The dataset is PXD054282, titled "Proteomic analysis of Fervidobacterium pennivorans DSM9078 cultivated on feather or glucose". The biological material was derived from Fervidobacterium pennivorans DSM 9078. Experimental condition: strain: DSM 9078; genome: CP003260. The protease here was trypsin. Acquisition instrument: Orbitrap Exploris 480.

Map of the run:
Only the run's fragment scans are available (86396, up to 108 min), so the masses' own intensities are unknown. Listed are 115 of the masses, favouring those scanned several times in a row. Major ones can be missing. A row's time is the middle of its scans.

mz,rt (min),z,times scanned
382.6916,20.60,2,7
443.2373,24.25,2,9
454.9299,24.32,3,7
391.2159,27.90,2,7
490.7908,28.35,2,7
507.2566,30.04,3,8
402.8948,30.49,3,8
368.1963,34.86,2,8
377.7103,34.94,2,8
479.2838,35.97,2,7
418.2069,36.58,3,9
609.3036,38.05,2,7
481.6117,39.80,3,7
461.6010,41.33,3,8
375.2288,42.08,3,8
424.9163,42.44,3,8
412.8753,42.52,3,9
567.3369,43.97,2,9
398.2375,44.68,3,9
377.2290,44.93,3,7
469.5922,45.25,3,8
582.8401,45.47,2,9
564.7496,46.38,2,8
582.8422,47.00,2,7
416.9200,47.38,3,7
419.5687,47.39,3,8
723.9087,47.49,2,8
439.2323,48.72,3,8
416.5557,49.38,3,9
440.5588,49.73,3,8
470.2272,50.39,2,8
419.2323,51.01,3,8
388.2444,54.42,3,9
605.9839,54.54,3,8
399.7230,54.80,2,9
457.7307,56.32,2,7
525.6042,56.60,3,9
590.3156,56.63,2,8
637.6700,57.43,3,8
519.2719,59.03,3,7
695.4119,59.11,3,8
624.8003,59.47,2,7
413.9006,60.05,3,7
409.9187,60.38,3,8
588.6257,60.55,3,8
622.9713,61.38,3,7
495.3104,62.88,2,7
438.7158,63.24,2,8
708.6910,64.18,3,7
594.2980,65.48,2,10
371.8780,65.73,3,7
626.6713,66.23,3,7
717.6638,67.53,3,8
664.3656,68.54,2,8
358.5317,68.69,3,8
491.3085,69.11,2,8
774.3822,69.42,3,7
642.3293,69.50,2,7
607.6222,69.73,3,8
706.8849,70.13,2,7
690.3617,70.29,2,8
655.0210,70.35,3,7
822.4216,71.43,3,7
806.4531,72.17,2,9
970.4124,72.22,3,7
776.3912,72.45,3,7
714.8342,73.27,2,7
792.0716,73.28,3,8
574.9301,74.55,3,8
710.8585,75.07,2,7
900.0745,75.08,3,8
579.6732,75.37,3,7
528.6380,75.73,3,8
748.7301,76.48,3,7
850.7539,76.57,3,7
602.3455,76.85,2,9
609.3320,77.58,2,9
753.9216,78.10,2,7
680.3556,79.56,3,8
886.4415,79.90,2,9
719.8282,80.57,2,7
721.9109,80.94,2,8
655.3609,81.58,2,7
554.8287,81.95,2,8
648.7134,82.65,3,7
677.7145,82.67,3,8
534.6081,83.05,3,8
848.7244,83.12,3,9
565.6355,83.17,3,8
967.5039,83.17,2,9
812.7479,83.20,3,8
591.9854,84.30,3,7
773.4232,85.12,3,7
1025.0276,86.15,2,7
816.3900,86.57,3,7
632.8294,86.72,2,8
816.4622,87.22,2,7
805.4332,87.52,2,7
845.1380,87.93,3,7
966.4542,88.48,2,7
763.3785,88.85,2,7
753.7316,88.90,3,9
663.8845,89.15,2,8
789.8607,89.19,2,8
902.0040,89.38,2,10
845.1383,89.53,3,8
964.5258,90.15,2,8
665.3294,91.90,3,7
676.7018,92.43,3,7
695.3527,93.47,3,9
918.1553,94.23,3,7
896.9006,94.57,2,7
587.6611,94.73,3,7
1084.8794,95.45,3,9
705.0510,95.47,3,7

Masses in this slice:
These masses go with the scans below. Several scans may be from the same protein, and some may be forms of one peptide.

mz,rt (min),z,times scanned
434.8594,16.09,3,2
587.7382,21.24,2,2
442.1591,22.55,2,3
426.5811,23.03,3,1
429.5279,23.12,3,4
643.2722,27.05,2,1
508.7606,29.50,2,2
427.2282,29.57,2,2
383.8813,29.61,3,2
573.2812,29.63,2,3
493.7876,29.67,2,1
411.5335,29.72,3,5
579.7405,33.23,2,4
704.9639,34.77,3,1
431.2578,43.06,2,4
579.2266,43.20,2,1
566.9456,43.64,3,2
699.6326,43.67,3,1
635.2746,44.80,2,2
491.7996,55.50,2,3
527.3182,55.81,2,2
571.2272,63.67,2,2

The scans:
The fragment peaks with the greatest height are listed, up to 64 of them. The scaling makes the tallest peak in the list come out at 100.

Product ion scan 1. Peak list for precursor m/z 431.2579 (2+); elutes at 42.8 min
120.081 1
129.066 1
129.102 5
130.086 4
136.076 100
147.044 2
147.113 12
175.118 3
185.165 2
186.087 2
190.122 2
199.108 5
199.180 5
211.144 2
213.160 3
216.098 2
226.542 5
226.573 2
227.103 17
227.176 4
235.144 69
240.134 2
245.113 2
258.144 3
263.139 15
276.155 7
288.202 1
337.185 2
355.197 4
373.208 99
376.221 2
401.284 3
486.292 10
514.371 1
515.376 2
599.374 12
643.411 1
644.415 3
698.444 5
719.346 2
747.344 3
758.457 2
Interpretation: YVIIPEK
Est. probability: 0.99
Could also be: none in contention
From: NADH:ubiquinone oxidoreductase, NADH-binding (51 kD) subunit (Ferpe_0861, H9UBT2)
Ion assignments: 129.10 is y(1)-H2O, 130.09 is y(1)-NH3, 136.08 is imm Y, 147.11 is y(1), 185.17 is internal VI-CO, 199.11 is internal PE-CO, 199.18 is internal II-CO, 211.14 is internal IP, 213.16 is internal VI, 227.10 is internal PE, 227.18 is internal II, 235.14 is a(2), 258.14 is y(2)-H2O, 263.14 is b(2), 276.16 is y(2), 355.20 is y(3)-H2O, 373.21 is y(3), 376.22 is b(3), 486.29 is y(4), 599.37 is y(5), 698.44 is y(6)

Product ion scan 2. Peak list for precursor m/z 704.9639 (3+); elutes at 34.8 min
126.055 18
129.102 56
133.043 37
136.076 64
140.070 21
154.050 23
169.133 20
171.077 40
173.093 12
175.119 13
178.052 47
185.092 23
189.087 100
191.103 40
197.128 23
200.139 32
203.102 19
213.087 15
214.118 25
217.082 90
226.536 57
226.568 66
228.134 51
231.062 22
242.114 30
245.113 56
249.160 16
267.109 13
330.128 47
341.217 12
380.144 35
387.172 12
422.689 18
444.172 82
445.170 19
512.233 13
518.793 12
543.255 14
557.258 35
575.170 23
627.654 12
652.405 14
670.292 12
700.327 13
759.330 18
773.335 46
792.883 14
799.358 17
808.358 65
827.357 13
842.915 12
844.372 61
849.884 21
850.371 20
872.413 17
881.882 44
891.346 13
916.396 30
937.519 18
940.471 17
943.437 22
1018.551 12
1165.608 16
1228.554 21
Interpretation: SEYIEHIEGRC(cam)PSGM(ox)C(cam)TA
Est. probability: 0.90
Could also be: none in contention
From: NADH:ubiquinone oxidoreductase, NADH-binding (51 kD) subunit (Ferpe_0861, H9UBT2)
Ion assignments: 133.04 is imm C(cam), 136.08 is imm Y, 173.09 is y(2)-H2O, 189.09 is a(2), 191.10 is y(2), 217.08 is b(2), 242.11 is internal PSG, 380.14 is b(3), 543.26 is internal YIEH, 759.33 is b(6), 799.36 is b(14)-H2O++, 808.36 is b(14)++, 872.41 is b(7), 881.88 is b(15)++

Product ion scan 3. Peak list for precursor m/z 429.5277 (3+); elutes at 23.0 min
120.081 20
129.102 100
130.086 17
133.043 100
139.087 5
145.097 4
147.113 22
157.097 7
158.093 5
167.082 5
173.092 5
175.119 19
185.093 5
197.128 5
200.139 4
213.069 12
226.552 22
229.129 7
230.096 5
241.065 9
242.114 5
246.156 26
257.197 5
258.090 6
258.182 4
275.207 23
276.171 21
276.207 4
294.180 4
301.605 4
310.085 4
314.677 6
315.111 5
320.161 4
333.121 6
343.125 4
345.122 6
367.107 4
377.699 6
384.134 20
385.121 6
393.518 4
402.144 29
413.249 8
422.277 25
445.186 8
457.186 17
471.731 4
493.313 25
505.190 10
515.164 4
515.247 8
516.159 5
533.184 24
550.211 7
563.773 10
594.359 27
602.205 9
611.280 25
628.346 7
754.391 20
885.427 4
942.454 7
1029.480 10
Interpretation: C(cam)PSGMC(cam)TAFKK
Est. probability: 0.99
Could also be: none in contention
From: NADH:ubiquinone oxidoreductase, NADH-binding (51 kD) subunit (Ferpe_0861, H9UBT2)
Ion assignments: 120.08 is imm F, 129.10 is y(1)-H2O, 130.09 is y(1)-NH3, 133.04 is a(1), 145.10 is internal TA-CO, 147.11 is y(1), 157.10 is internal PS-CO, 167.08 is internal PS-H2O, 173.09 is internal TA, 185.09 is internal PS, 230.10 is a(2), 242.11 is internal PSG, 257.20 is y(2)-H2O, 258.09 is b(2), 258.18 is y(2)-NH3, 275.21 is y(2), 276.17 is internal FK, 315.11 is internal C(cam)TA-H2O, 320.16 is internal TAF, 333.12 is internal C(cam)TA, 345.12 is b(3), 377.70 is y(6)++, 384.13 is b(4)-H2O, 402.14 is b(4), 422.28 is y(3), 471.73 is y(8)++, 493.31 is y(4), 505.19 is a(5), 515.25 is y(9)++, 533.18 is b(5), 563.77 is y(10)++, 594.36 is y(5), 754.39 is y(6), 885.43 is y(7), 942.45 is y(8), 1029.48 is y(9)

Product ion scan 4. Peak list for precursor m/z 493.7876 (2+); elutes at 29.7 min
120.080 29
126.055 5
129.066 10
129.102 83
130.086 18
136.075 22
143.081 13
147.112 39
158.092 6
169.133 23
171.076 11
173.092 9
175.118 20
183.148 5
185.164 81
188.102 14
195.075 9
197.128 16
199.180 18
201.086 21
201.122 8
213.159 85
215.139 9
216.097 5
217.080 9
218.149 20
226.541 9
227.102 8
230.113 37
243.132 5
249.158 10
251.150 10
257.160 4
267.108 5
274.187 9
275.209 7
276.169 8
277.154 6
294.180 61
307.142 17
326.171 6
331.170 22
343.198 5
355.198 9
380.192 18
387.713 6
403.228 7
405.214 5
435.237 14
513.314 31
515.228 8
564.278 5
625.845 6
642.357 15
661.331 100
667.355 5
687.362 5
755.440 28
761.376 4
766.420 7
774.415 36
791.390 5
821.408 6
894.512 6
Interpretation: VIIPEKC(cam)K
Est. probability: 0.99
Could also be: none in contention
From: NADH:ubiquinone oxidoreductase, NADH-binding (51 kD) subunit (Ferpe_0861, H9UBT2)
Ion assignments: 129.10 is y(1)-H2O, 130.09 is y(1)-NH3, 147.11 is y(1), 185.16 is a(2), 213.16 is b(2), 307.14 is y(2), 331.17 is y(5)++, 355.20 is internal PEK, 387.71 is y(6)++, 435.24 is y(3), 515.23 is internal PEKC(cam), 564.28 is y(4), 661.33 is y(5), 774.42 is y(6)

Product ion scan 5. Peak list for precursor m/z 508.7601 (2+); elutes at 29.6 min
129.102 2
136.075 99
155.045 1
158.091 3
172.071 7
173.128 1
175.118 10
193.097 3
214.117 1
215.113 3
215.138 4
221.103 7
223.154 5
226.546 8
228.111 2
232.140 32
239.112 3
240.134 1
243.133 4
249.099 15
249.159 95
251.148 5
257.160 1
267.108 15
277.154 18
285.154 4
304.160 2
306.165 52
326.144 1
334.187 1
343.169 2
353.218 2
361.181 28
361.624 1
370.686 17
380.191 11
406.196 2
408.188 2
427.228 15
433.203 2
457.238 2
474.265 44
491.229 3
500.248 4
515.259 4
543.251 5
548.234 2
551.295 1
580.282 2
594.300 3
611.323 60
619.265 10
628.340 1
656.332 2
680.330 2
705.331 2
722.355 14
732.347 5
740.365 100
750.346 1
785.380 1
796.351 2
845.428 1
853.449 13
Interpretation: YIEHIEGR
Est. probability: 0.99
Could also be: none in contention
From: NADH:ubiquinone oxidoreductase, NADH-binding (51 kD) subunit (Ferpe_0861, H9UBT2)
Ion assignments: 136.08 is imm Y, 158.09 is y(1)-NH3, 175.12 is y(1), 215.11 is y(2)-NH3, 215.14 is internal IE-CO, 223.15 is internal HI-CO, 232.14 is y(2), 239.11 is internal EH-CO, 243.13 is internal IE, 249.10 is internal EH-H2O, 249.16 is a(2), 251.15 is internal HI, 267.11 is internal EH, 277.15 is b(2), 306.17 is y(5)++, 343.17 is y(3)-H2O, 361.18 is y(3), 370.69 is y(6)++, 380.19 is internal IEH, 406.20 is b(3), 427.23 is y(7)++, 457.24 is y(4)-NH3, 474.27 is y(4), 500.25 is p-NH3++, 515.26 is a(4), 543.25 is b(4), 594.30 is y(5)-NH3, 611.32 is y(5), 628.34 is a(5), 656.33 is b(5), 722.36 is y(6)-H2O, 740.37 is y(6), 785.38 is b(6), 853.45 is y(7)

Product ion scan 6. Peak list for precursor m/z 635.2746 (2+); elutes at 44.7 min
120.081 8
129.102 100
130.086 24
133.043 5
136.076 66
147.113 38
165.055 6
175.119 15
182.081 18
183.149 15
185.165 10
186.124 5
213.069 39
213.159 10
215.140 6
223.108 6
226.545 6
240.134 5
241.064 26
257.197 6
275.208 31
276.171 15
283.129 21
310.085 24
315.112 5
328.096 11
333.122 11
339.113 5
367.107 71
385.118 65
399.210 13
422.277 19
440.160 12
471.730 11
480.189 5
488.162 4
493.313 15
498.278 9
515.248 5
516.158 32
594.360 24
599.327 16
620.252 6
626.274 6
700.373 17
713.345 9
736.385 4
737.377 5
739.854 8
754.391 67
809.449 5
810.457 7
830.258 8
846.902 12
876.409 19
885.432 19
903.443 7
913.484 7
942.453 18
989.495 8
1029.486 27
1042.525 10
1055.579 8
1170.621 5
Relative to scan 3, this peptide measures about 17.03 Da lighter. The peaks in common include scan 3's y(4), y(5), y(6), y(7), y(8), y(8)++, y(9) and y(9)++. Moved by the same mass: scan 3's b(2) to 241.06, b(3) to 328.10, b(4) to 385.12, b(5) to 516.16.
Interpretation: C(pyrocam)PSGMC(cam)TAFKK
Est. probability: 0.75
Could also be: something else (0.25)
From: NADH:ubiquinone oxidoreductase, NADH-binding (51 kD) subunit (Ferpe_0861, H9UBT2), if the peptide is right
Ion assignments: 120.08 is imm F, 129.10 is y(1)-H2O, 130.09 is y(1)-NH3, 133.04 is imm C(cam), 147.11 is y(1), 213.07 is a(2), 241.06 is b(2), 257.20 is y(2)-H2O, 275.21 is y(2), 276.17 is internal FK, 310.09 is b(3)-H2O, 315.11 is internal C(cam)TA-H2O, 328.10 is b(3), 333.12 is internal C(cam)TA, 367.11 is b(4)-H2O, 385.12 is b(4), 422.28 is y(3), 471.73 is y(8)++, 480.19 is internal C(cam)TAF, 488.16 is a(5), 493.31 is y(4), 515.25 is y(9)++, 516.16 is b(5), 594.36 is y(5), 626.27 is p-H2O++, 736.39 is y(6)-H2O, 754.39 is y(6), 830.26 is b(8)-H2O, 885.43 is y(7), 942.45 is y(8), 1029.49 is y(9)

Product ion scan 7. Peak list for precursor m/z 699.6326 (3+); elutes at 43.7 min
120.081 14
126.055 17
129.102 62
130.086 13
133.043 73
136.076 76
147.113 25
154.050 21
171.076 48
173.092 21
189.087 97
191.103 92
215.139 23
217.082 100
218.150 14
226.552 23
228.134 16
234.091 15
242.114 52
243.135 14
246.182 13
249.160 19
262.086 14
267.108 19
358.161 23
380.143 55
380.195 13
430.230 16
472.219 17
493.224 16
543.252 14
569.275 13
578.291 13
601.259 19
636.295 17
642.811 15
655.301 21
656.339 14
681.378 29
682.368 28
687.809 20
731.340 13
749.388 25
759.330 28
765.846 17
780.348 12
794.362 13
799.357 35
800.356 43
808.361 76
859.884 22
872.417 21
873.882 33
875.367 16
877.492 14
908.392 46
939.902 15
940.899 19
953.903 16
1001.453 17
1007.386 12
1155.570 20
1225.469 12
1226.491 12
Compared with scan 2, this peptide measures about 15.99 Da lighter. Shared peaks include that scan's b(2), b(3), b(6), b(7), b(14)++ and y(2). Moved by the same mass, divided by the ion's charge: scan 2's b(15)++ to 873.88.
Interpretation: SEYIEHIEGRC(cam)PSGMC(cam)TA
Est. probability: 0.99
Could also be: none in contention
From: NADH:ubiquinone oxidoreductase, NADH-binding (51 kD) subunit (Ferpe_0861, H9UBT2)
Ion assignments: 133.04 is imm C(cam), 136.08 is imm Y, 173.09 is y(2)-H2O, 189.09 is a(2), 191.10 is y(2), 215.14 is internal IE-CO, 217.08 is b(2), 234.09 is internal C(cam)T-CO, 242.11 is internal PSG, 243.14 is internal IE, 262.09 is internal C(cam)T, 267.11 is internal EH, 380.14 is b(3), 380.20 is internal IEH, 493.22 is b(4), 543.25 is internal YIEH, 687.81 is b(11)++, 759.33 is b(6), 799.36 is b(14)-H2O++, 808.36 is b(14)++, 872.42 is b(7), 873.88 is b(15)++, 940.90 is y(16)++, 953.90 is b(16)++, 1001.45 is b(8), 1225.47 is y(11)

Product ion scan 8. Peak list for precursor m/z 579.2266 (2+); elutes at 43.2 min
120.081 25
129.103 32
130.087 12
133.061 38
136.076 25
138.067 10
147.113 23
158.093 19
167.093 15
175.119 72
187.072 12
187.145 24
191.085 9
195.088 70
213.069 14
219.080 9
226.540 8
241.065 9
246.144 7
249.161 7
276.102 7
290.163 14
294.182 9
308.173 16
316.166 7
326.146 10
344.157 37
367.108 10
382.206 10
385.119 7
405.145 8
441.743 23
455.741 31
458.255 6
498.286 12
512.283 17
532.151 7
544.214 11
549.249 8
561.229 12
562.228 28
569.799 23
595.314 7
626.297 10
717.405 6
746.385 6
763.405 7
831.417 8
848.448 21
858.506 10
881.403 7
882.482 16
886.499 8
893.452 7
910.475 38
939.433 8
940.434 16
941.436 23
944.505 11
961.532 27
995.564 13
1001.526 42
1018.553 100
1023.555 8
Interpretation: C(pyrocam)PSGM(ox)C(cam)TAFK
Est. probability: 0.40
Could also be: something else (0.60)
From: NADH:ubiquinone oxidoreductase, NADH-binding (51 kD) subunit (Ferpe_0861, H9UBT2), if the peptide is right
Ion assignments: 120.08 is imm F, 129.10 is y(1)-H2O, 130.09 is y(1)-NH3, 147.11 is y(1), 213.07 is a(2), 241.07 is b(2), 294.18 is y(2), 367.11 is b(4)-H2O, 385.12 is b(4), 532.15 is b(5), 626.30 is y(5)

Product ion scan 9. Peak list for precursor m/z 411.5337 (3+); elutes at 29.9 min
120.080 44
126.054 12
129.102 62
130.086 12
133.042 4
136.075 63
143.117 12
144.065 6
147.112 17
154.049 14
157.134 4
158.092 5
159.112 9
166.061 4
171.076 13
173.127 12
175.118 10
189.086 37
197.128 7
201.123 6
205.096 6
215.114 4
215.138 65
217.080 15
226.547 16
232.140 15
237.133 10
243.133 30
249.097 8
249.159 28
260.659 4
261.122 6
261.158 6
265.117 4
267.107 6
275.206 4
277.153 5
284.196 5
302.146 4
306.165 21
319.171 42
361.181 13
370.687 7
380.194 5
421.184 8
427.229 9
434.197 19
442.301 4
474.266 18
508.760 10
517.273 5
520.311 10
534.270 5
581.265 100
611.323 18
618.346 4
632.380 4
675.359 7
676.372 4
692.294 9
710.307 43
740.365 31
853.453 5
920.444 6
Compared with scan 5, the neutral mass is about 216.07 Da heavier. Shared peaks include that scan's y(3), y(4), y(5), y(5)++, y(6), y(6)++, y(7) and y(7)++.
Interpretation: SEYIEHIEGR
Est. probability: 0.99
Could also be: none in contention
From: NADH:ubiquinone oxidoreductase, NADH-binding (51 kD) subunit (Ferpe_0861, H9UBT2)
Ion assignments: 136.08 is imm Y, 158.09 is y(1)-NH3, 175.12 is y(1), 189.09 is a(2), 215.11 is y(2)-NH3, 217.08 is b(2), 232.14 is y(2), 306.17 is y(5)++, 361.18 is y(3), 370.69 is y(6)++, 380.19 is internal IEH, 427.23 is y(7)++, 474.27 is y(4), 508.76 is y(8)++, 611.32 is y(5), 740.37 is y(6), 853.45 is y(7)
Another precursor seems to contribute: LEFDSGR [z=2] - 243.13 is b(2), 319.17 is y(3), 434.20 is y(4), 581.27 is y(5), 710.31 is y(6)

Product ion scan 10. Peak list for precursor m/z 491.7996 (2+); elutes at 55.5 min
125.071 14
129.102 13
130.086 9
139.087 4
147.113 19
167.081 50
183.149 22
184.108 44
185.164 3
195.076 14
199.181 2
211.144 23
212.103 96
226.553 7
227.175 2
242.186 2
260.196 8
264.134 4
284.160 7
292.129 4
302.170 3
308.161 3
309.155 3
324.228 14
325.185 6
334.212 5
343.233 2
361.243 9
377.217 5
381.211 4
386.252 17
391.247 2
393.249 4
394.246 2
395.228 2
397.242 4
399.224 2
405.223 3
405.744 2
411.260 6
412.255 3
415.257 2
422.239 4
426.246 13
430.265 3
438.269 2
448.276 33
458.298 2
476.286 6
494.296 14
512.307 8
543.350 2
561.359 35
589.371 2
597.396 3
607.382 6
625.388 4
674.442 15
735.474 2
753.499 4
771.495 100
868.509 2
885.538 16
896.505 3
Interpretation: PNPIISTLK
Est. probability: 0.99
Could also be: none in contention
From: NADH:ubiquinone oxidoreductase, NADH-binding (51 kD) subunit (Ferpe_0861, H9UBT2)
Ion assignments: 129.10 is y(1)-H2O, 130.09 is y(1)-NH3, 147.11 is y(1), 183.15 is internal PI-CO, 184.11 is a(2), 195.08 is b(2)-NH3, 199.18 is internal II-CO, 211.14 is internal PI, 212.10 is b(2), 227.18 is internal II, 242.19 is y(2)-H2O, 260.20 is y(2), 284.16 is internal IST-H2O, 292.13 is b(3)-NH3, 302.17 is internal IST, 309.16 is b(3), 324.23 is internal PII, 325.19 is internal NPI, 343.23 is y(3)-H2O, 361.24 is y(3), 386.25 is y(7)++, 394.25 is a(4), 411.26 is internal PIIS, 415.26 is internal IIST, 422.24 is b(4), 430.27 is y(4)-H2O, 438.27 is internal NPII, 448.28 is y(4), 512.31 is internal PIIST, 543.35 is y(5)-H2O, 561.36 is y(5), 625.39 is internal PIISTL, 674.44 is y(6), 771.50 is y(7), 868.51 is y(8)-NH3, 885.54 is y(8)

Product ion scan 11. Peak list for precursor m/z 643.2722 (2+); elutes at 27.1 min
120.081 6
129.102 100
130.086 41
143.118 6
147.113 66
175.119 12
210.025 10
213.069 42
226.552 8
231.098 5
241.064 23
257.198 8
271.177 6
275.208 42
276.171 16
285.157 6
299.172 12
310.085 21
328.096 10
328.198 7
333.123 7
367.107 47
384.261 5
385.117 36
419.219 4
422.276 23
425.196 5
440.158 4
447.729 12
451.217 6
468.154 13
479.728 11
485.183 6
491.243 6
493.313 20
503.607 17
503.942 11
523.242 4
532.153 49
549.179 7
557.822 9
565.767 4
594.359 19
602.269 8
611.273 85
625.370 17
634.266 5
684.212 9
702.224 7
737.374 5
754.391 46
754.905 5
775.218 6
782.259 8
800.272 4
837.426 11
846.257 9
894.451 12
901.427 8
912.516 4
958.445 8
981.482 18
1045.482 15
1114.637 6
Against scan 3, the neutral mass is about 1.03 Da lighter. The peaks in common include scan 3's y(1), y(2), y(3), y(4), y(5) and y(6). Moved by the same mass: that scan's b(5) to 532.15.
Interpretation: C(pyrocam)PSGM(ox)C(cam)TAFKK
Est. probability: 0.75
Could also be: something else (0.25)
From: NADH:ubiquinone oxidoreductase, NADH-binding (51 kD) subunit (Ferpe_0861, H9UBT2), if the peptide is right
Ion assignments: 120.08 is imm F, 129.10 is y(1)-H2O, 130.09 is y(1)-NH3, 147.11 is y(1), 213.07 is a(2), 241.06 is b(2), 257.20 is y(2)-H2O, 275.21 is y(2), 276.17 is internal FK, 310.09 is b(3)-H2O, 328.10 is b(3), 333.12 is internal C(cam)TA, 367.11 is b(4)-H2O, 385.12 is b(4), 419.22 is y(7)-CH4SO++, 422.28 is y(3), 447.73 is y(8)-CH4SO++, 451.22 is y(7)++, 468.15 is b(5)-CH4SO, 479.73 is y(8)++, 491.24 is y(9)-CH4SO++, 493.31 is y(4), 523.24 is y(9)++, 532.15 is b(5), 549.18 is internal PSGM(ox)C(cam), 594.36 is y(5), 611.27 is p-CH4SO++, 634.27 is p-H2O++, 754.39 is y(6), 775.22 is b(7)-H2O, 800.27 is b(8)-CH4SO, 837.43 is y(7)-CH4SO, 846.26 is b(8)-H2O, 894.45 is y(8)-CH4SO, 901.43 is y(7), 958.45 is y(8), 981.48 is y(9)-CH4SO, 1045.48 is y(9)

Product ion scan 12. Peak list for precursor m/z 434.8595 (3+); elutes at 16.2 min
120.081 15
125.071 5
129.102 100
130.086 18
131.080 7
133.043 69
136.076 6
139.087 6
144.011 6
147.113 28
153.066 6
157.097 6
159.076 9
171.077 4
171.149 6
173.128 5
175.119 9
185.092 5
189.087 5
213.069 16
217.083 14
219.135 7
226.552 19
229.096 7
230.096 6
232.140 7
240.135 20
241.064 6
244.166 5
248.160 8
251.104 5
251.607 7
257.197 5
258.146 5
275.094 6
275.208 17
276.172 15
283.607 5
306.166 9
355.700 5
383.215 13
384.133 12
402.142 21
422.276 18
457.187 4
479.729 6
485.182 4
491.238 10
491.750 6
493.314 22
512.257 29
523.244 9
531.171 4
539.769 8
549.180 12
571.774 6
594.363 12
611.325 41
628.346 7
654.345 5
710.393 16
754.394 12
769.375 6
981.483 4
Relative to scan 3, the neutral mass is about 16.00 Da heavier. Shared peaks include scan 3's b(4), y(1), y(2), y(3), y(4), y(5) and y(6). Shifted by that mass, divided by the ion's charge: scan 3's b(5) to 549.18, y(8)++ to 479.73, y(9)++ to 523.24, y(10)++ to 571.77.
Interpretation: C(cam)PSGM(ox)C(cam)TAFKK
Est. probability: 0.99
Could also be: none in contention
From: NADH:ubiquinone oxidoreductase, NADH-binding (51 kD) subunit (Ferpe_0861, H9UBT2)
Ion assignments: 120.08 is imm F, 129.10 is y(1)-H2O, 130.09 is y(1)-NH3, 133.04 is a(1), 147.11 is y(1), 230.10 is a(2), 257.20 is y(2)-H2O, 275.21 is y(2), 384.13 is b(4)-H2O, 402.14 is b(4), 422.28 is y(3), 479.73 is y(8)++, 485.18 is b(5)-CH4SO, 493.31 is y(4), 523.24 is y(9)++, 531.17 is b(5)-H2O, 539.77 is y(10)-CH4SO++, 549.18 is b(5), 571.77 is y(10)++, 594.36 is y(5), 754.39 is y(6), 981.48 is y(9)-CH4SO

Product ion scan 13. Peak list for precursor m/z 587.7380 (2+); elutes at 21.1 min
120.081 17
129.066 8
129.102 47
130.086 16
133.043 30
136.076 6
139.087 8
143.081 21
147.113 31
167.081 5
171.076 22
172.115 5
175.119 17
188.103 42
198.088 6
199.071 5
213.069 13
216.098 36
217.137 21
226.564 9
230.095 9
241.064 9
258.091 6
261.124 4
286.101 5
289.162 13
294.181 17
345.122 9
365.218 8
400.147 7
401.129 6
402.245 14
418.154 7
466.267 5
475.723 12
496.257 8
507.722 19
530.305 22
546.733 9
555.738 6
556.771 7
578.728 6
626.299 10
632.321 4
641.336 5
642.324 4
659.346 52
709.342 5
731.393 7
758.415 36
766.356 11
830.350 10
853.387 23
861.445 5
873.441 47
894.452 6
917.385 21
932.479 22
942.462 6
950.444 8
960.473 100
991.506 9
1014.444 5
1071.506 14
Relative to scan 12, this peptide measures about 128.10 Da lighter. The peaks in common include that scan's y(1). Moved by the same mass, divided by the ion's charge: that scan's y(3) to 294.18 (y(2) here), y(4) to 365.22 (y(3) here), y(5) to 466.27 (y(4) here), y(6) to 626.30 (y(5) here), y(10)++ to 507.72 (y(9)++ here).
Interpretation: C(cam)PSGM(ox)C(cam)TAFK
Est. probability: 0.99
Could also be: none in contention
From: NADH:ubiquinone oxidoreductase, NADH-binding (51 kD) subunit (Ferpe_0861, H9UBT2)
Ion assignments: 120.08 is imm F, 129.10 is y(1)-H2O, 130.09 is y(1)-NH3, 133.04 is a(1), 147.11 is y(1), 230.10 is a(2), 258.09 is b(2), 294.18 is y(2), 345.12 is b(3), 365.22 is y(3), 466.27 is y(4), 475.72 is y(9)-CH4SO++, 507.72 is y(9)++, 555.74 is p-CH4SO++, 578.73 is p-H2O++, 626.30 is y(5), 766.36 is y(7)-CH4SO, 830.35 is y(7), 853.39 is y(8)-CH4SO, 917.39 is y(8), 950.44 is y(9)-CH4SO, 1014.44 is y(9)
Another precursor seems to contribute: NTSDVEQINR [z=2] - 175.12 is y(1), 216.10 is b(2), 289.16 is y(2), 402.25 is y(3), 418.15 is b(4), 530.31 is y(4), 659.35 is y(5), 758.42 is y(6), 873.44 is y(7), 960.47 is y(8)

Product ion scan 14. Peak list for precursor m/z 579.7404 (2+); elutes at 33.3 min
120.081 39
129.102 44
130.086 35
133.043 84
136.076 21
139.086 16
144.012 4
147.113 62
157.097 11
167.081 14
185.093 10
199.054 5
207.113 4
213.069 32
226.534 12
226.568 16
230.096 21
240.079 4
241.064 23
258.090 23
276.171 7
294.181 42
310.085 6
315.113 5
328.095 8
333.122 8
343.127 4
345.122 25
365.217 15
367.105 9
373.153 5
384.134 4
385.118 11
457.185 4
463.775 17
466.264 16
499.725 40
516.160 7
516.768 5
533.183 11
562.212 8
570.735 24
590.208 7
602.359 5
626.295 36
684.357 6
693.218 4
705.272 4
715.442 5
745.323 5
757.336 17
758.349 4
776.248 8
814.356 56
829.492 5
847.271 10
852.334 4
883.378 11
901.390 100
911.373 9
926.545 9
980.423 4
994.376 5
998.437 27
Against scan 13, the neutral mass is about 16.00 Da lighter. Shared peaks include that scan's b(2), b(3), y(1), y(2), y(3), y(4) and y(5). Shifted by that mass, divided by the ion's charge: that scan's y(7) to 814.36, y(8) to 901.39, y(9) to 998.44, y(9)++ to 499.73.
Interpretation: C(cam)PSGMC(cam)TAFK
Est. probability: 0.99
Could also be: none in contention
From: NADH:ubiquinone oxidoreductase, NADH-binding (51 kD) subunit (Ferpe_0861, H9UBT2)
Ion assignments: 120.08 is imm F, 129.10 is y(1)-H2O, 130.09 is y(1)-NH3, 133.04 is a(1), 147.11 is y(1), 157.10 is internal PS-CO, 167.08 is internal PS-H2O, 185.09 is internal PS, 230.10 is a(2), 240.08 is b(2)-H2O, 258.09 is b(2), 276.17 is y(2)-H2O, 294.18 is y(2), 315.11 is internal C(cam)TA-H2O, 333.12 is internal C(cam)TA, 345.12 is b(3), 365.22 is y(3), 373.15 is internal PSGM, 384.13 is b(4)-H2O, 466.26 is y(4), 499.73 is y(9)++, 533.18 is b(5), 570.74 is p-H2O++, 626.30 is y(5), 693.22 is b(6), 757.34 is y(6), 776.25 is b(7)-H2O, 814.36 is y(7), 883.38 is y(8)-H2O, 901.39 is y(8), 980.42 is y(9)-H2O, 998.44 is y(9)

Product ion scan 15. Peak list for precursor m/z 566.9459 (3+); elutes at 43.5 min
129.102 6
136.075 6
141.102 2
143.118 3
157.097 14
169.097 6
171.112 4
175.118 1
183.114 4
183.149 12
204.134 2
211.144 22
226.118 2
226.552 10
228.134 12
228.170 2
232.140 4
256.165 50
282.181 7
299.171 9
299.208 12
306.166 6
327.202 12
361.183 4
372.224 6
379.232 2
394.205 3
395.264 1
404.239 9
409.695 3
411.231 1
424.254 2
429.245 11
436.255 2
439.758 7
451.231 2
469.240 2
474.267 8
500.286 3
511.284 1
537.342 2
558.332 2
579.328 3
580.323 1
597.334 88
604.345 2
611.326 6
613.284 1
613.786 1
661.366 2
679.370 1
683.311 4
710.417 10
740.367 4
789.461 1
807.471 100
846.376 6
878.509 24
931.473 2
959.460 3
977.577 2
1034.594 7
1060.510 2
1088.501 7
Relative to scan 9, the neutral mass is about 466.24 Da heavier. Recurring here: that scan's y(1), y(2), y(3), y(4), y(5), y(5)++ and y(6). Moved by the same mass: that scan's b(2) to 683.31 (b(5) here).
Interpretation: YFRSEYIEHIEGR
Est. probability: 0.90
Could also be: none in contention
From: NADH:ubiquinone oxidoreductase, NADH-binding (51 kD) subunit (Ferpe_0861, H9UBT2)
Ion assignments: 136.08 is imm Y, 175.12 is y(1), 232.14 is y(2), 306.17 is y(5)++, 361.18 is y(3), 474.27 is y(4), 611.33 is y(5), 613.28 is b(9)++, 613.79 is b(9)++ M+1, 683.31 is b(5), 740.37 is y(6), 846.38 is b(6), 959.46 is b(7), 1060.51 is a(8), 1088.50 is b(8)
Another precursor seems to contribute: VGVAPLPAGPAGK [z=2] - 157.10 is b(2), 204.13 is y(2), 256.17 is b(3), 327.20 is b(4), 372.22 is y(4), 424.25 is b(5), 429.25 is y(5), 597.33 is y(7), 710.42 is y(8), 807.47 is y(9), 878.51 is y(10), 977.58 is y(11), 1034.59 is y(12)

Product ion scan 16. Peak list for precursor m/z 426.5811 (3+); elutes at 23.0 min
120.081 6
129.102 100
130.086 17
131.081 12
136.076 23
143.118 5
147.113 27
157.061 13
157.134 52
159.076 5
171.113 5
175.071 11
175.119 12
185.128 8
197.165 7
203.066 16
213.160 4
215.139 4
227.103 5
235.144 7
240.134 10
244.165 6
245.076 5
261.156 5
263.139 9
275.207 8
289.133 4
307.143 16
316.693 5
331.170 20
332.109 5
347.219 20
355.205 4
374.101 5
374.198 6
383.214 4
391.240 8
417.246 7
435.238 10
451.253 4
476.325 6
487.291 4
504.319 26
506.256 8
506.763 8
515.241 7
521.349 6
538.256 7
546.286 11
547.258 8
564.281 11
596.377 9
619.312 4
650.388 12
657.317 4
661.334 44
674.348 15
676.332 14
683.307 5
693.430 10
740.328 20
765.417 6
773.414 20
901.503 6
Against scan 4, the neutral mass is about 291.16 Da heavier. Recurring here: that scan's y(1), y(2), y(3), y(4), y(5) and y(5)++. Shifted by that mass: scan 4's b(2) to 504.32 (b(4) here).
Interpretation: KYVIIPEKC(cam)K
Est. probability: 0.99
Could also be: none in contention
From: NADH:ubiquinone oxidoreductase, NADH-binding (51 kD) subunit (Ferpe_0861, H9UBT2)
Ion assignments: 129.10 is y(1)-H2O, 130.09 is y(1)-NH3, 136.08 is imm Y, 147.11 is y(1), 289.13 is y(2)-H2O, 307.14 is y(2), 331.17 is y(5)++, 435.24 is y(3), 476.33 is a(4), 487.29 is b(4)-NH3, 504.32 is b(4), 547.26 is y(4)-NH3, 564.28 is y(4), 661.33 is y(5)

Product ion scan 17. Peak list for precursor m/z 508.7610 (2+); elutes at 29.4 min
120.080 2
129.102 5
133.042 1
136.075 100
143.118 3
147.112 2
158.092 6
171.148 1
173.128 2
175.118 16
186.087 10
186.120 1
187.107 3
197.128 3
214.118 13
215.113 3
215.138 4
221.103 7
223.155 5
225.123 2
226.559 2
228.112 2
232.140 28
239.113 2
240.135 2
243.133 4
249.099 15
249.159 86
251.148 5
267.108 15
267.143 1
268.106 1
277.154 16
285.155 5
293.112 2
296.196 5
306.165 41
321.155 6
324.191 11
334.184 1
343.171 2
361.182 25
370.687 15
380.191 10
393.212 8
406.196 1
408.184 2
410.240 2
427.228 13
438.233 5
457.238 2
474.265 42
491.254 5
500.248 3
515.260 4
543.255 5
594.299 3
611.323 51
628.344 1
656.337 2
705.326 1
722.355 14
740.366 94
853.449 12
Same precursor as scan 5 and at about the same time. Shared peaks include that scan's y(3), y(4), y(5), y(5)++, y(6), y(6)++, y(7) and y(7)++.
Interpretation: YIEHIEGR
Est. probability: 0.99
Could also be: none in contention
From: NADH:ubiquinone oxidoreductase, NADH-binding (51 kD) subunit (Ferpe_0861, H9UBT2)
Ion assignments: 136.08 is imm Y, 158.09 is y(1)-NH3, 175.12 is y(1), 215.11 is y(2)-NH3, 215.14 is internal IE-CO, 223.16 is internal HI-CO, 225.12 is internal IE-H2O, 232.14 is y(2), 239.11 is internal EH-CO, 243.13 is internal IE, 249.10 is internal EH-H2O, 249.16 is a(2), 251.15 is internal HI, 267.11 is internal EH, 277.15 is b(2), 306.17 is y(5)++, 343.17 is y(3)-H2O, 361.18 is y(3), 370.69 is y(6)++, 380.19 is internal IEH, 406.20 is b(3), 427.23 is y(7)++, 457.24 is y(4)-NH3, 474.27 is y(4), 500.25 is p-NH3++, 515.26 is a(4), 543.26 is b(4), 594.30 is y(5)-NH3, 611.32 is y(5), 628.34 is a(5), 656.34 is b(5), 722.36 is y(6)-H2O, 740.37 is y(6), 853.45 is y(7)

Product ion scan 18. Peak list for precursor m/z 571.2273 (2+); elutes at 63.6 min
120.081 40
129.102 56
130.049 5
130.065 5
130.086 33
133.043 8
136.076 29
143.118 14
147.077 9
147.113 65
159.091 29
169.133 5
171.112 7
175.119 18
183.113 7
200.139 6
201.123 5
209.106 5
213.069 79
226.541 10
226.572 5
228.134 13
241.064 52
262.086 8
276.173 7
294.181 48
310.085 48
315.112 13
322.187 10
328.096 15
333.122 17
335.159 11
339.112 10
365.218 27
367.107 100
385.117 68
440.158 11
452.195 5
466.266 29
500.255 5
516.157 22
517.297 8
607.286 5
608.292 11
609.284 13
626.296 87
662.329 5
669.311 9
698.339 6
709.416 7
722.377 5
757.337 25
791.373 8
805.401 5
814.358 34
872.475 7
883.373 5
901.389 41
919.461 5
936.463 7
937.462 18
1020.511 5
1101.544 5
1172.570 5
Against scan 14, this peptide measures about 17.03 Da lighter. Shared peaks include that scan's y(1), y(2), y(3), y(4), y(5), y(6), y(7) and y(8). Shifted by that mass: that scan's b(2) to 241.06, b(3) to 328.10, b(5) to 516.16.
Interpretation: C(pyrocam)PSGMC(cam)TAFK
Est. probability: 0.75
Could also be: something else (0.25)
From: NADH:ubiquinone oxidoreductase, NADH-binding (51 kD) subunit (Ferpe_0861, H9UBT2), if the peptide is right
Ion assignments: 120.08 is imm F, 129.10 is y(1)-H2O, 130.09 is y(1)-NH3, 133.04 is imm C(cam), 147.11 is y(1), 213.07 is a(2), 241.06 is b(2), 262.09 is internal C(cam)T, 276.17 is y(2)-H2O, 294.18 is y(2), 310.09 is b(3)-H2O, 315.11 is internal C(cam)TA-H2O, 328.10 is b(3), 333.12 is internal C(cam)TA, 365.22 is y(3), 367.11 is b(4)-H2O, 385.12 is b(4), 466.27 is y(4), 516.16 is b(5), 608.29 is y(5)-H2O, 626.30 is y(5), 757.34 is y(6), 814.36 is y(7), 883.37 is y(8)-H2O, 901.39 is y(8)

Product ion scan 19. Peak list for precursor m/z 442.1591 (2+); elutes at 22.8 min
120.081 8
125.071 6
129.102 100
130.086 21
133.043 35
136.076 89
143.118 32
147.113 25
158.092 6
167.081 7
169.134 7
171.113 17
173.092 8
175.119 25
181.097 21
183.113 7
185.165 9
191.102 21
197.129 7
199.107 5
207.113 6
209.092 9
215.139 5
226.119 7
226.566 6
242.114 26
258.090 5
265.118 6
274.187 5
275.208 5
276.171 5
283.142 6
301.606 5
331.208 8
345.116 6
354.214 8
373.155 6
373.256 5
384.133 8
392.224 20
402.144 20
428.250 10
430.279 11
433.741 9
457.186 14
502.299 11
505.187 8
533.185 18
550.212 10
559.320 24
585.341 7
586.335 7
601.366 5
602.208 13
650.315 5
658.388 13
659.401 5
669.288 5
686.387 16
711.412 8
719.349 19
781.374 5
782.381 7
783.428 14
Compared with scan 14, the neutral mass is about 275.16 Da lighter. Recurring here: scan 14's b(2) and b(5). Shifted by that mass: scan 14's y(4) to 191.10 (y(2) here).
Interpretation: C(cam)PSGMC(cam)TA
Est. probability: 0.80
Could also be: something else (0.20)
From: NADH:ubiquinone oxidoreductase, NADH-binding (51 kD) subunit (Ferpe_0861, H9UBT2), if the peptide is right
Ion assignments: 133.04 is a(1), 173.09 is y(2)-H2O, 191.10 is y(2), 258.09 is b(2), 384.13 is b(4)-H2O, 402.14 is b(4), 505.19 is a(5), 533.19 is b(5)

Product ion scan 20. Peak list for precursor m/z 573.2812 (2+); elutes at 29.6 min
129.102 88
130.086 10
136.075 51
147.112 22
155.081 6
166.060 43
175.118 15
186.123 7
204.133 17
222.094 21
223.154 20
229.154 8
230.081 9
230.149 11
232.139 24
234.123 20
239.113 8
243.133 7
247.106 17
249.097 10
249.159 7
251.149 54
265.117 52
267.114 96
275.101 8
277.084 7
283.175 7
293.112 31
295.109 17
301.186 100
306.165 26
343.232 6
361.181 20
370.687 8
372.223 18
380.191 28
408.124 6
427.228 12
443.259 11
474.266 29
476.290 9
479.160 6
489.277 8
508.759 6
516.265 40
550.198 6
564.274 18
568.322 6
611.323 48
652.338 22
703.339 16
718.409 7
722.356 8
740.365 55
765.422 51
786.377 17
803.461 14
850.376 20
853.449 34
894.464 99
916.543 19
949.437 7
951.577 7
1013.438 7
Compared with scan 9, the neutral mass is about 87.03 Da lighter. Shared peaks include that scan's y(4), y(5), y(5)++, y(6), y(6)++, y(7), y(7)++ and y(8)++.
Interpretation: EYIEHIEGR
Est. probability: 0.99
Could also be: none in contention
From: NADH:ubiquinone oxidoreductase, NADH-binding (51 kD) subunit (Ferpe_0861, H9UBT2)
Ion assignments: 136.08 is imm Y, 175.12 is y(1), 232.14 is y(2), 265.12 is a(2), 275.10 is b(2)-H2O, 293.11 is b(2), 306.17 is y(5)++, 361.18 is y(3), 370.69 is y(6)++, 380.19 is internal IEH, 427.23 is y(7)++, 474.27 is y(4), 508.76 is y(8)++, 564.27 is p-H2O++, 611.32 is y(5), 722.36 is y(6)-H2O, 740.37 is y(6), 853.45 is y(7)

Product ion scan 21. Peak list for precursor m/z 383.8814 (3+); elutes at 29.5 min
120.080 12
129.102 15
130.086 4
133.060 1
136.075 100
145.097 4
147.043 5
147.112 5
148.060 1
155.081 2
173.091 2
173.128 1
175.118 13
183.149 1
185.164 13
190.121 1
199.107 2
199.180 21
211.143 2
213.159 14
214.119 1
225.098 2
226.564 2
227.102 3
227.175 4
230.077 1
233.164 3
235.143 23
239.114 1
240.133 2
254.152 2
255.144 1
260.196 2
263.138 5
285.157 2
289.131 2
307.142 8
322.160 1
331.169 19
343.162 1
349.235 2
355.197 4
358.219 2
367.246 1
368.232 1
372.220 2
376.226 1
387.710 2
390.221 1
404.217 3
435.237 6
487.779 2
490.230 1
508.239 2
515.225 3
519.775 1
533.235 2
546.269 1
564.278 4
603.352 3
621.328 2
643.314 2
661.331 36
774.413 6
Against scan 16, this peptide measures about 128.10 Da lighter. The peaks in common include that scan's y(1), y(2), y(3), y(4), y(5) and y(5)++. Shifted by that mass: scan 16's b(4) to 376.23 (b(3) here).
Interpretation: YVIIPEKC(cam)K
Est. probability: 0.99
Could also be: none in contention
From: NADH:ubiquinone oxidoreductase, NADH-binding (51 kD) subunit (Ferpe_0861, H9UBT2)
Ion assignments: 129.10 is y(1)-H2O, 130.09 is y(1)-NH3, 136.08 is imm Y, 147.11 is y(1), 183.15 is internal IP-CO, 185.16 is internal VI-CO, 199.11 is internal PE-CO, 199.18 is internal II-CO, 211.14 is internal IP, 213.16 is internal VI, 227.10 is internal PE, 227.18 is internal II, 235.14 is a(2), 263.14 is b(2), 289.13 is y(2)-H2O, 307.14 is y(2), 331.17 is y(5)++, 355.20 is internal PEK, 376.23 is b(3), 387.71 is y(6)++, 435.24 is y(3), 515.23 is internal PEKC(cam), 546.27 is y(4)-H2O, 564.28 is y(4), 643.31 is y(5)-H2O, 661.33 is y(5), 774.41 is y(6)

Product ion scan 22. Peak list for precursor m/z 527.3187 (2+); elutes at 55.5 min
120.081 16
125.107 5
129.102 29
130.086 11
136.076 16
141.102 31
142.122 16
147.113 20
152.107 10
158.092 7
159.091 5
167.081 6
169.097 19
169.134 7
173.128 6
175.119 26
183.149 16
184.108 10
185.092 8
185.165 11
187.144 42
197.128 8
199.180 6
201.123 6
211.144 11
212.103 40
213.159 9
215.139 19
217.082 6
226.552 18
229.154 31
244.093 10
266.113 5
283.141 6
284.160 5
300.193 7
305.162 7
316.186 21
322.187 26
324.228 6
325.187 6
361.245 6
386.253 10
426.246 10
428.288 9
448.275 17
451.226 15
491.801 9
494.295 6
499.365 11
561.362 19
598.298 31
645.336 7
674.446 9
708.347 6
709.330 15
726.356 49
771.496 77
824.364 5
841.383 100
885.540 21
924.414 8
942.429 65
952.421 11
Relative to scan 10, the neutral mass is about 71.04 Da heavier. Shared peaks include scan 10's y(1), y(3), y(4), y(5), y(6), y(7), y(7)++ and y(8). Shifted by that mass: scan 10's b(2) to 283.14 (b(3) here).
Interpretation: APNPIISTLK
Est. probability: 0.99
Could also be: none in contention
From: NADH:ubiquinone oxidoreductase, NADH-binding (51 kD) subunit (Ferpe_0861, H9UBT2)
Ion assignments: 129.10 is y(1)-H2O, 130.09 is y(1)-NH3, 141.10 is a(2), 147.11 is y(1), 169.10 is b(2), 266.11 is b(3)-NH3, 283.14 is b(3), 324.23 is internal PII, 325.19 is internal NPI, 361.25 is y(3), 386.25 is y(7)++, 448.28 is y(4), 491.80 is y(9)++, 561.36 is y(5), 674.45 is y(6), 771.50 is y(7), 885.54 is y(8)

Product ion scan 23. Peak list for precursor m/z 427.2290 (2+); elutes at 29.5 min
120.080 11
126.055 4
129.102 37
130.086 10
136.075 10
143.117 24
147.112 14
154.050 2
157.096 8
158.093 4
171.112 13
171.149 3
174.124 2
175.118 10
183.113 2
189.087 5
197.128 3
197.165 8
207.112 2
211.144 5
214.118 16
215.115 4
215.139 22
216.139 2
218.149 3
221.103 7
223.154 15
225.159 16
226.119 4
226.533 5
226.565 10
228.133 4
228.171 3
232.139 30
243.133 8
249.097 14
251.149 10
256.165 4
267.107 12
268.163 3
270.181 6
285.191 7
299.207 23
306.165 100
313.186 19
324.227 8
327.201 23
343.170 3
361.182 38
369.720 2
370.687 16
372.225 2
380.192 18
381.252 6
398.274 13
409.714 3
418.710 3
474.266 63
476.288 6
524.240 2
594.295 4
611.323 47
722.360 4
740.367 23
Compared with scan 5, this peptide measures about 163.06 Da lighter. The peaks in common include scan 5's y(1), y(2), y(3), y(4), y(5), y(5)++, y(6) and y(6)++. Moved by the same mass: scan 5's b(3) to 243.13 (b(2) here), b(4) to 380.19 (b(3) here).
Interpretation: IEHIEGR
Est. probability: 0.99
Could also be: none in contention
From: NADH:ubiquinone oxidoreductase, NADH-binding (51 kD) subunit (Ferpe_0861, H9UBT2)
Ion assignments: 158.09 is y(1)-NH3, 175.12 is y(1), 215.12 is y(2)-NH3, 215.14 is a(2), 216.14 is a(2) M+1, 223.15 is internal HI-CO, 232.14 is y(2), 243.13 is b(2), 249.10 is internal EH-H2O, 251.15 is internal HI, 267.11 is internal EH, 306.17 is y(5)++, 343.17 is y(3)-H2O, 361.18 is y(3), 370.69 is y(6)++, 380.19 is b(3), 474.27 is y(4), 594.30 is y(5)-NH3, 611.32 is y(5), 722.36 is y(6)-H2O, 740.37 is y(6)

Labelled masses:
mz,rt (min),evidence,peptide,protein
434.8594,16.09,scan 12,C(cam)PSGM(ox)C(cam)TAFKK,"NADH:ubiquinone oxidoreductase, NADH-binding (51 kD) subunit (H9UBT2)"
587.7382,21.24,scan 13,C(cam)PSGM(ox)C(cam)TAFK,"NADH:ubiquinone oxidoreductase, NADH-binding (51 kD) subunit (H9UBT2)"
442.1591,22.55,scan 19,C(cam)PSGMC(cam)TA (uncertain),"NADH:ubiquinone oxidoreductase, NADH-binding (51 kD) subunit (H9UBT2), if the peptide is right"
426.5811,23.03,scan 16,KYVIIPEKC(cam)K,"NADH:ubiquinone oxidoreductase, NADH-binding (51 kD) subunit (H9UBT2)"
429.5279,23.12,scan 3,C(cam)PSGMC(cam)TAFKK,"NADH:ubiquinone oxidoreductase, NADH-binding (51 kD) subunit (H9UBT2)"
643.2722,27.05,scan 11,C(pyrocam)PSGM(ox)C(cam)TAFKK (uncertain),"NADH:ubiquinone oxidoreductase, NADH-binding (51 kD) subunit (H9UBT2), if the peptide is right"
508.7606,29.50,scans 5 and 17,YIEHIEGR,"NADH:ubiquinone oxidoreductase, NADH-binding (51 kD) subunit (H9UBT2)"
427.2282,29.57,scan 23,IEHIEGR,"NADH:ubiquinone oxidoreductase, NADH-binding (51 kD) subunit (H9UBT2)"
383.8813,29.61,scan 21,YVIIPEKC(cam)K,"NADH:ubiquinone oxidoreductase, NADH-binding (51 kD) subunit (H9UBT2)"
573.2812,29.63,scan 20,EYIEHIEGR,"NADH:ubiquinone oxidoreductase, NADH-binding (51 kD) subunit (H9UBT2)"
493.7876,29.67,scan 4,VIIPEKC(cam)K,"NADH:ubiquinone oxidoreductase, NADH-binding (51 kD) subunit (H9UBT2)"
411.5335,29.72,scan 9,SEYIEHIEGR,"NADH:ubiquinone oxidoreductase, NADH-binding (51 kD) subunit (H9UBT2)"
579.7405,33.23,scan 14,C(cam)PSGMC(cam)TAFK,"NADH:ubiquinone oxidoreductase, NADH-binding (51 kD) subunit (H9UBT2)"
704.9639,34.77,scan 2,SEYIEHIEGRC(cam)PSGM(ox)C(cam)TA,"NADH:ubiquinone oxidoreductase, NADH-binding (51 kD) subunit (H9UBT2)"
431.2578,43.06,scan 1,YVIIPEK,"NADH:ubiquinone oxidoreductase, NADH-binding (51 kD) subunit (H9UBT2)"
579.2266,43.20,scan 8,C(pyrocam)PSGM(ox)C(cam)TAFK (only a guess),"NADH:ubiquinone oxidoreductase, NADH-binding (51 kD) subunit (H9UBT2), if the peptide is right"
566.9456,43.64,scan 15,YFRSEYIEHIEGR,"NADH:ubiquinone oxidoreductase, NADH-binding (51 kD) subunit (H9UBT2)"
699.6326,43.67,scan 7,SEYIEHIEGRC(cam)PSGMC(cam)TA,"NADH:ubiquinone oxidoreductase, NADH-binding (51 kD) subunit (H9UBT2)"
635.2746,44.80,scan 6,C(pyrocam)PSGMC(cam)TAFKK (uncertain),"NADH:ubiquinone oxidoreductase, NADH-binding (51 kD) subunit (H9UBT2), if the peptide is right"
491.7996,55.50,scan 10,PNPIISTLK,"NADH:ubiquinone oxidoreductase, NADH-binding (51 kD) subunit (H9UBT2)"
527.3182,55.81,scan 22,APNPIISTLK,"NADH:ubiquinone oxidoreductase, NADH-binding (51 kD) subunit (H9UBT2)"
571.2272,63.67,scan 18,C(pyrocam)PSGMC(cam)TAFK (uncertain),"NADH:ubiquinone oxidoreductase, NADH-binding (51 kD) subunit (H9UBT2), if the peptide is right"

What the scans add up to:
- Scans 1, 2, 3, 4, 5, 7, 9, 10, 12, 13, 14, 15, 16, 17, 20, 21, 22 and 23: 14 peptides of NADH:ubiquinone oxidoreductase, NADH-binding (51 kD) subunit (Ferpe_0861, H9UBT2). These scans cover residues 544-586 of its 634 residues. Scans 6, 8, 11, 18 and 19 may belong here too.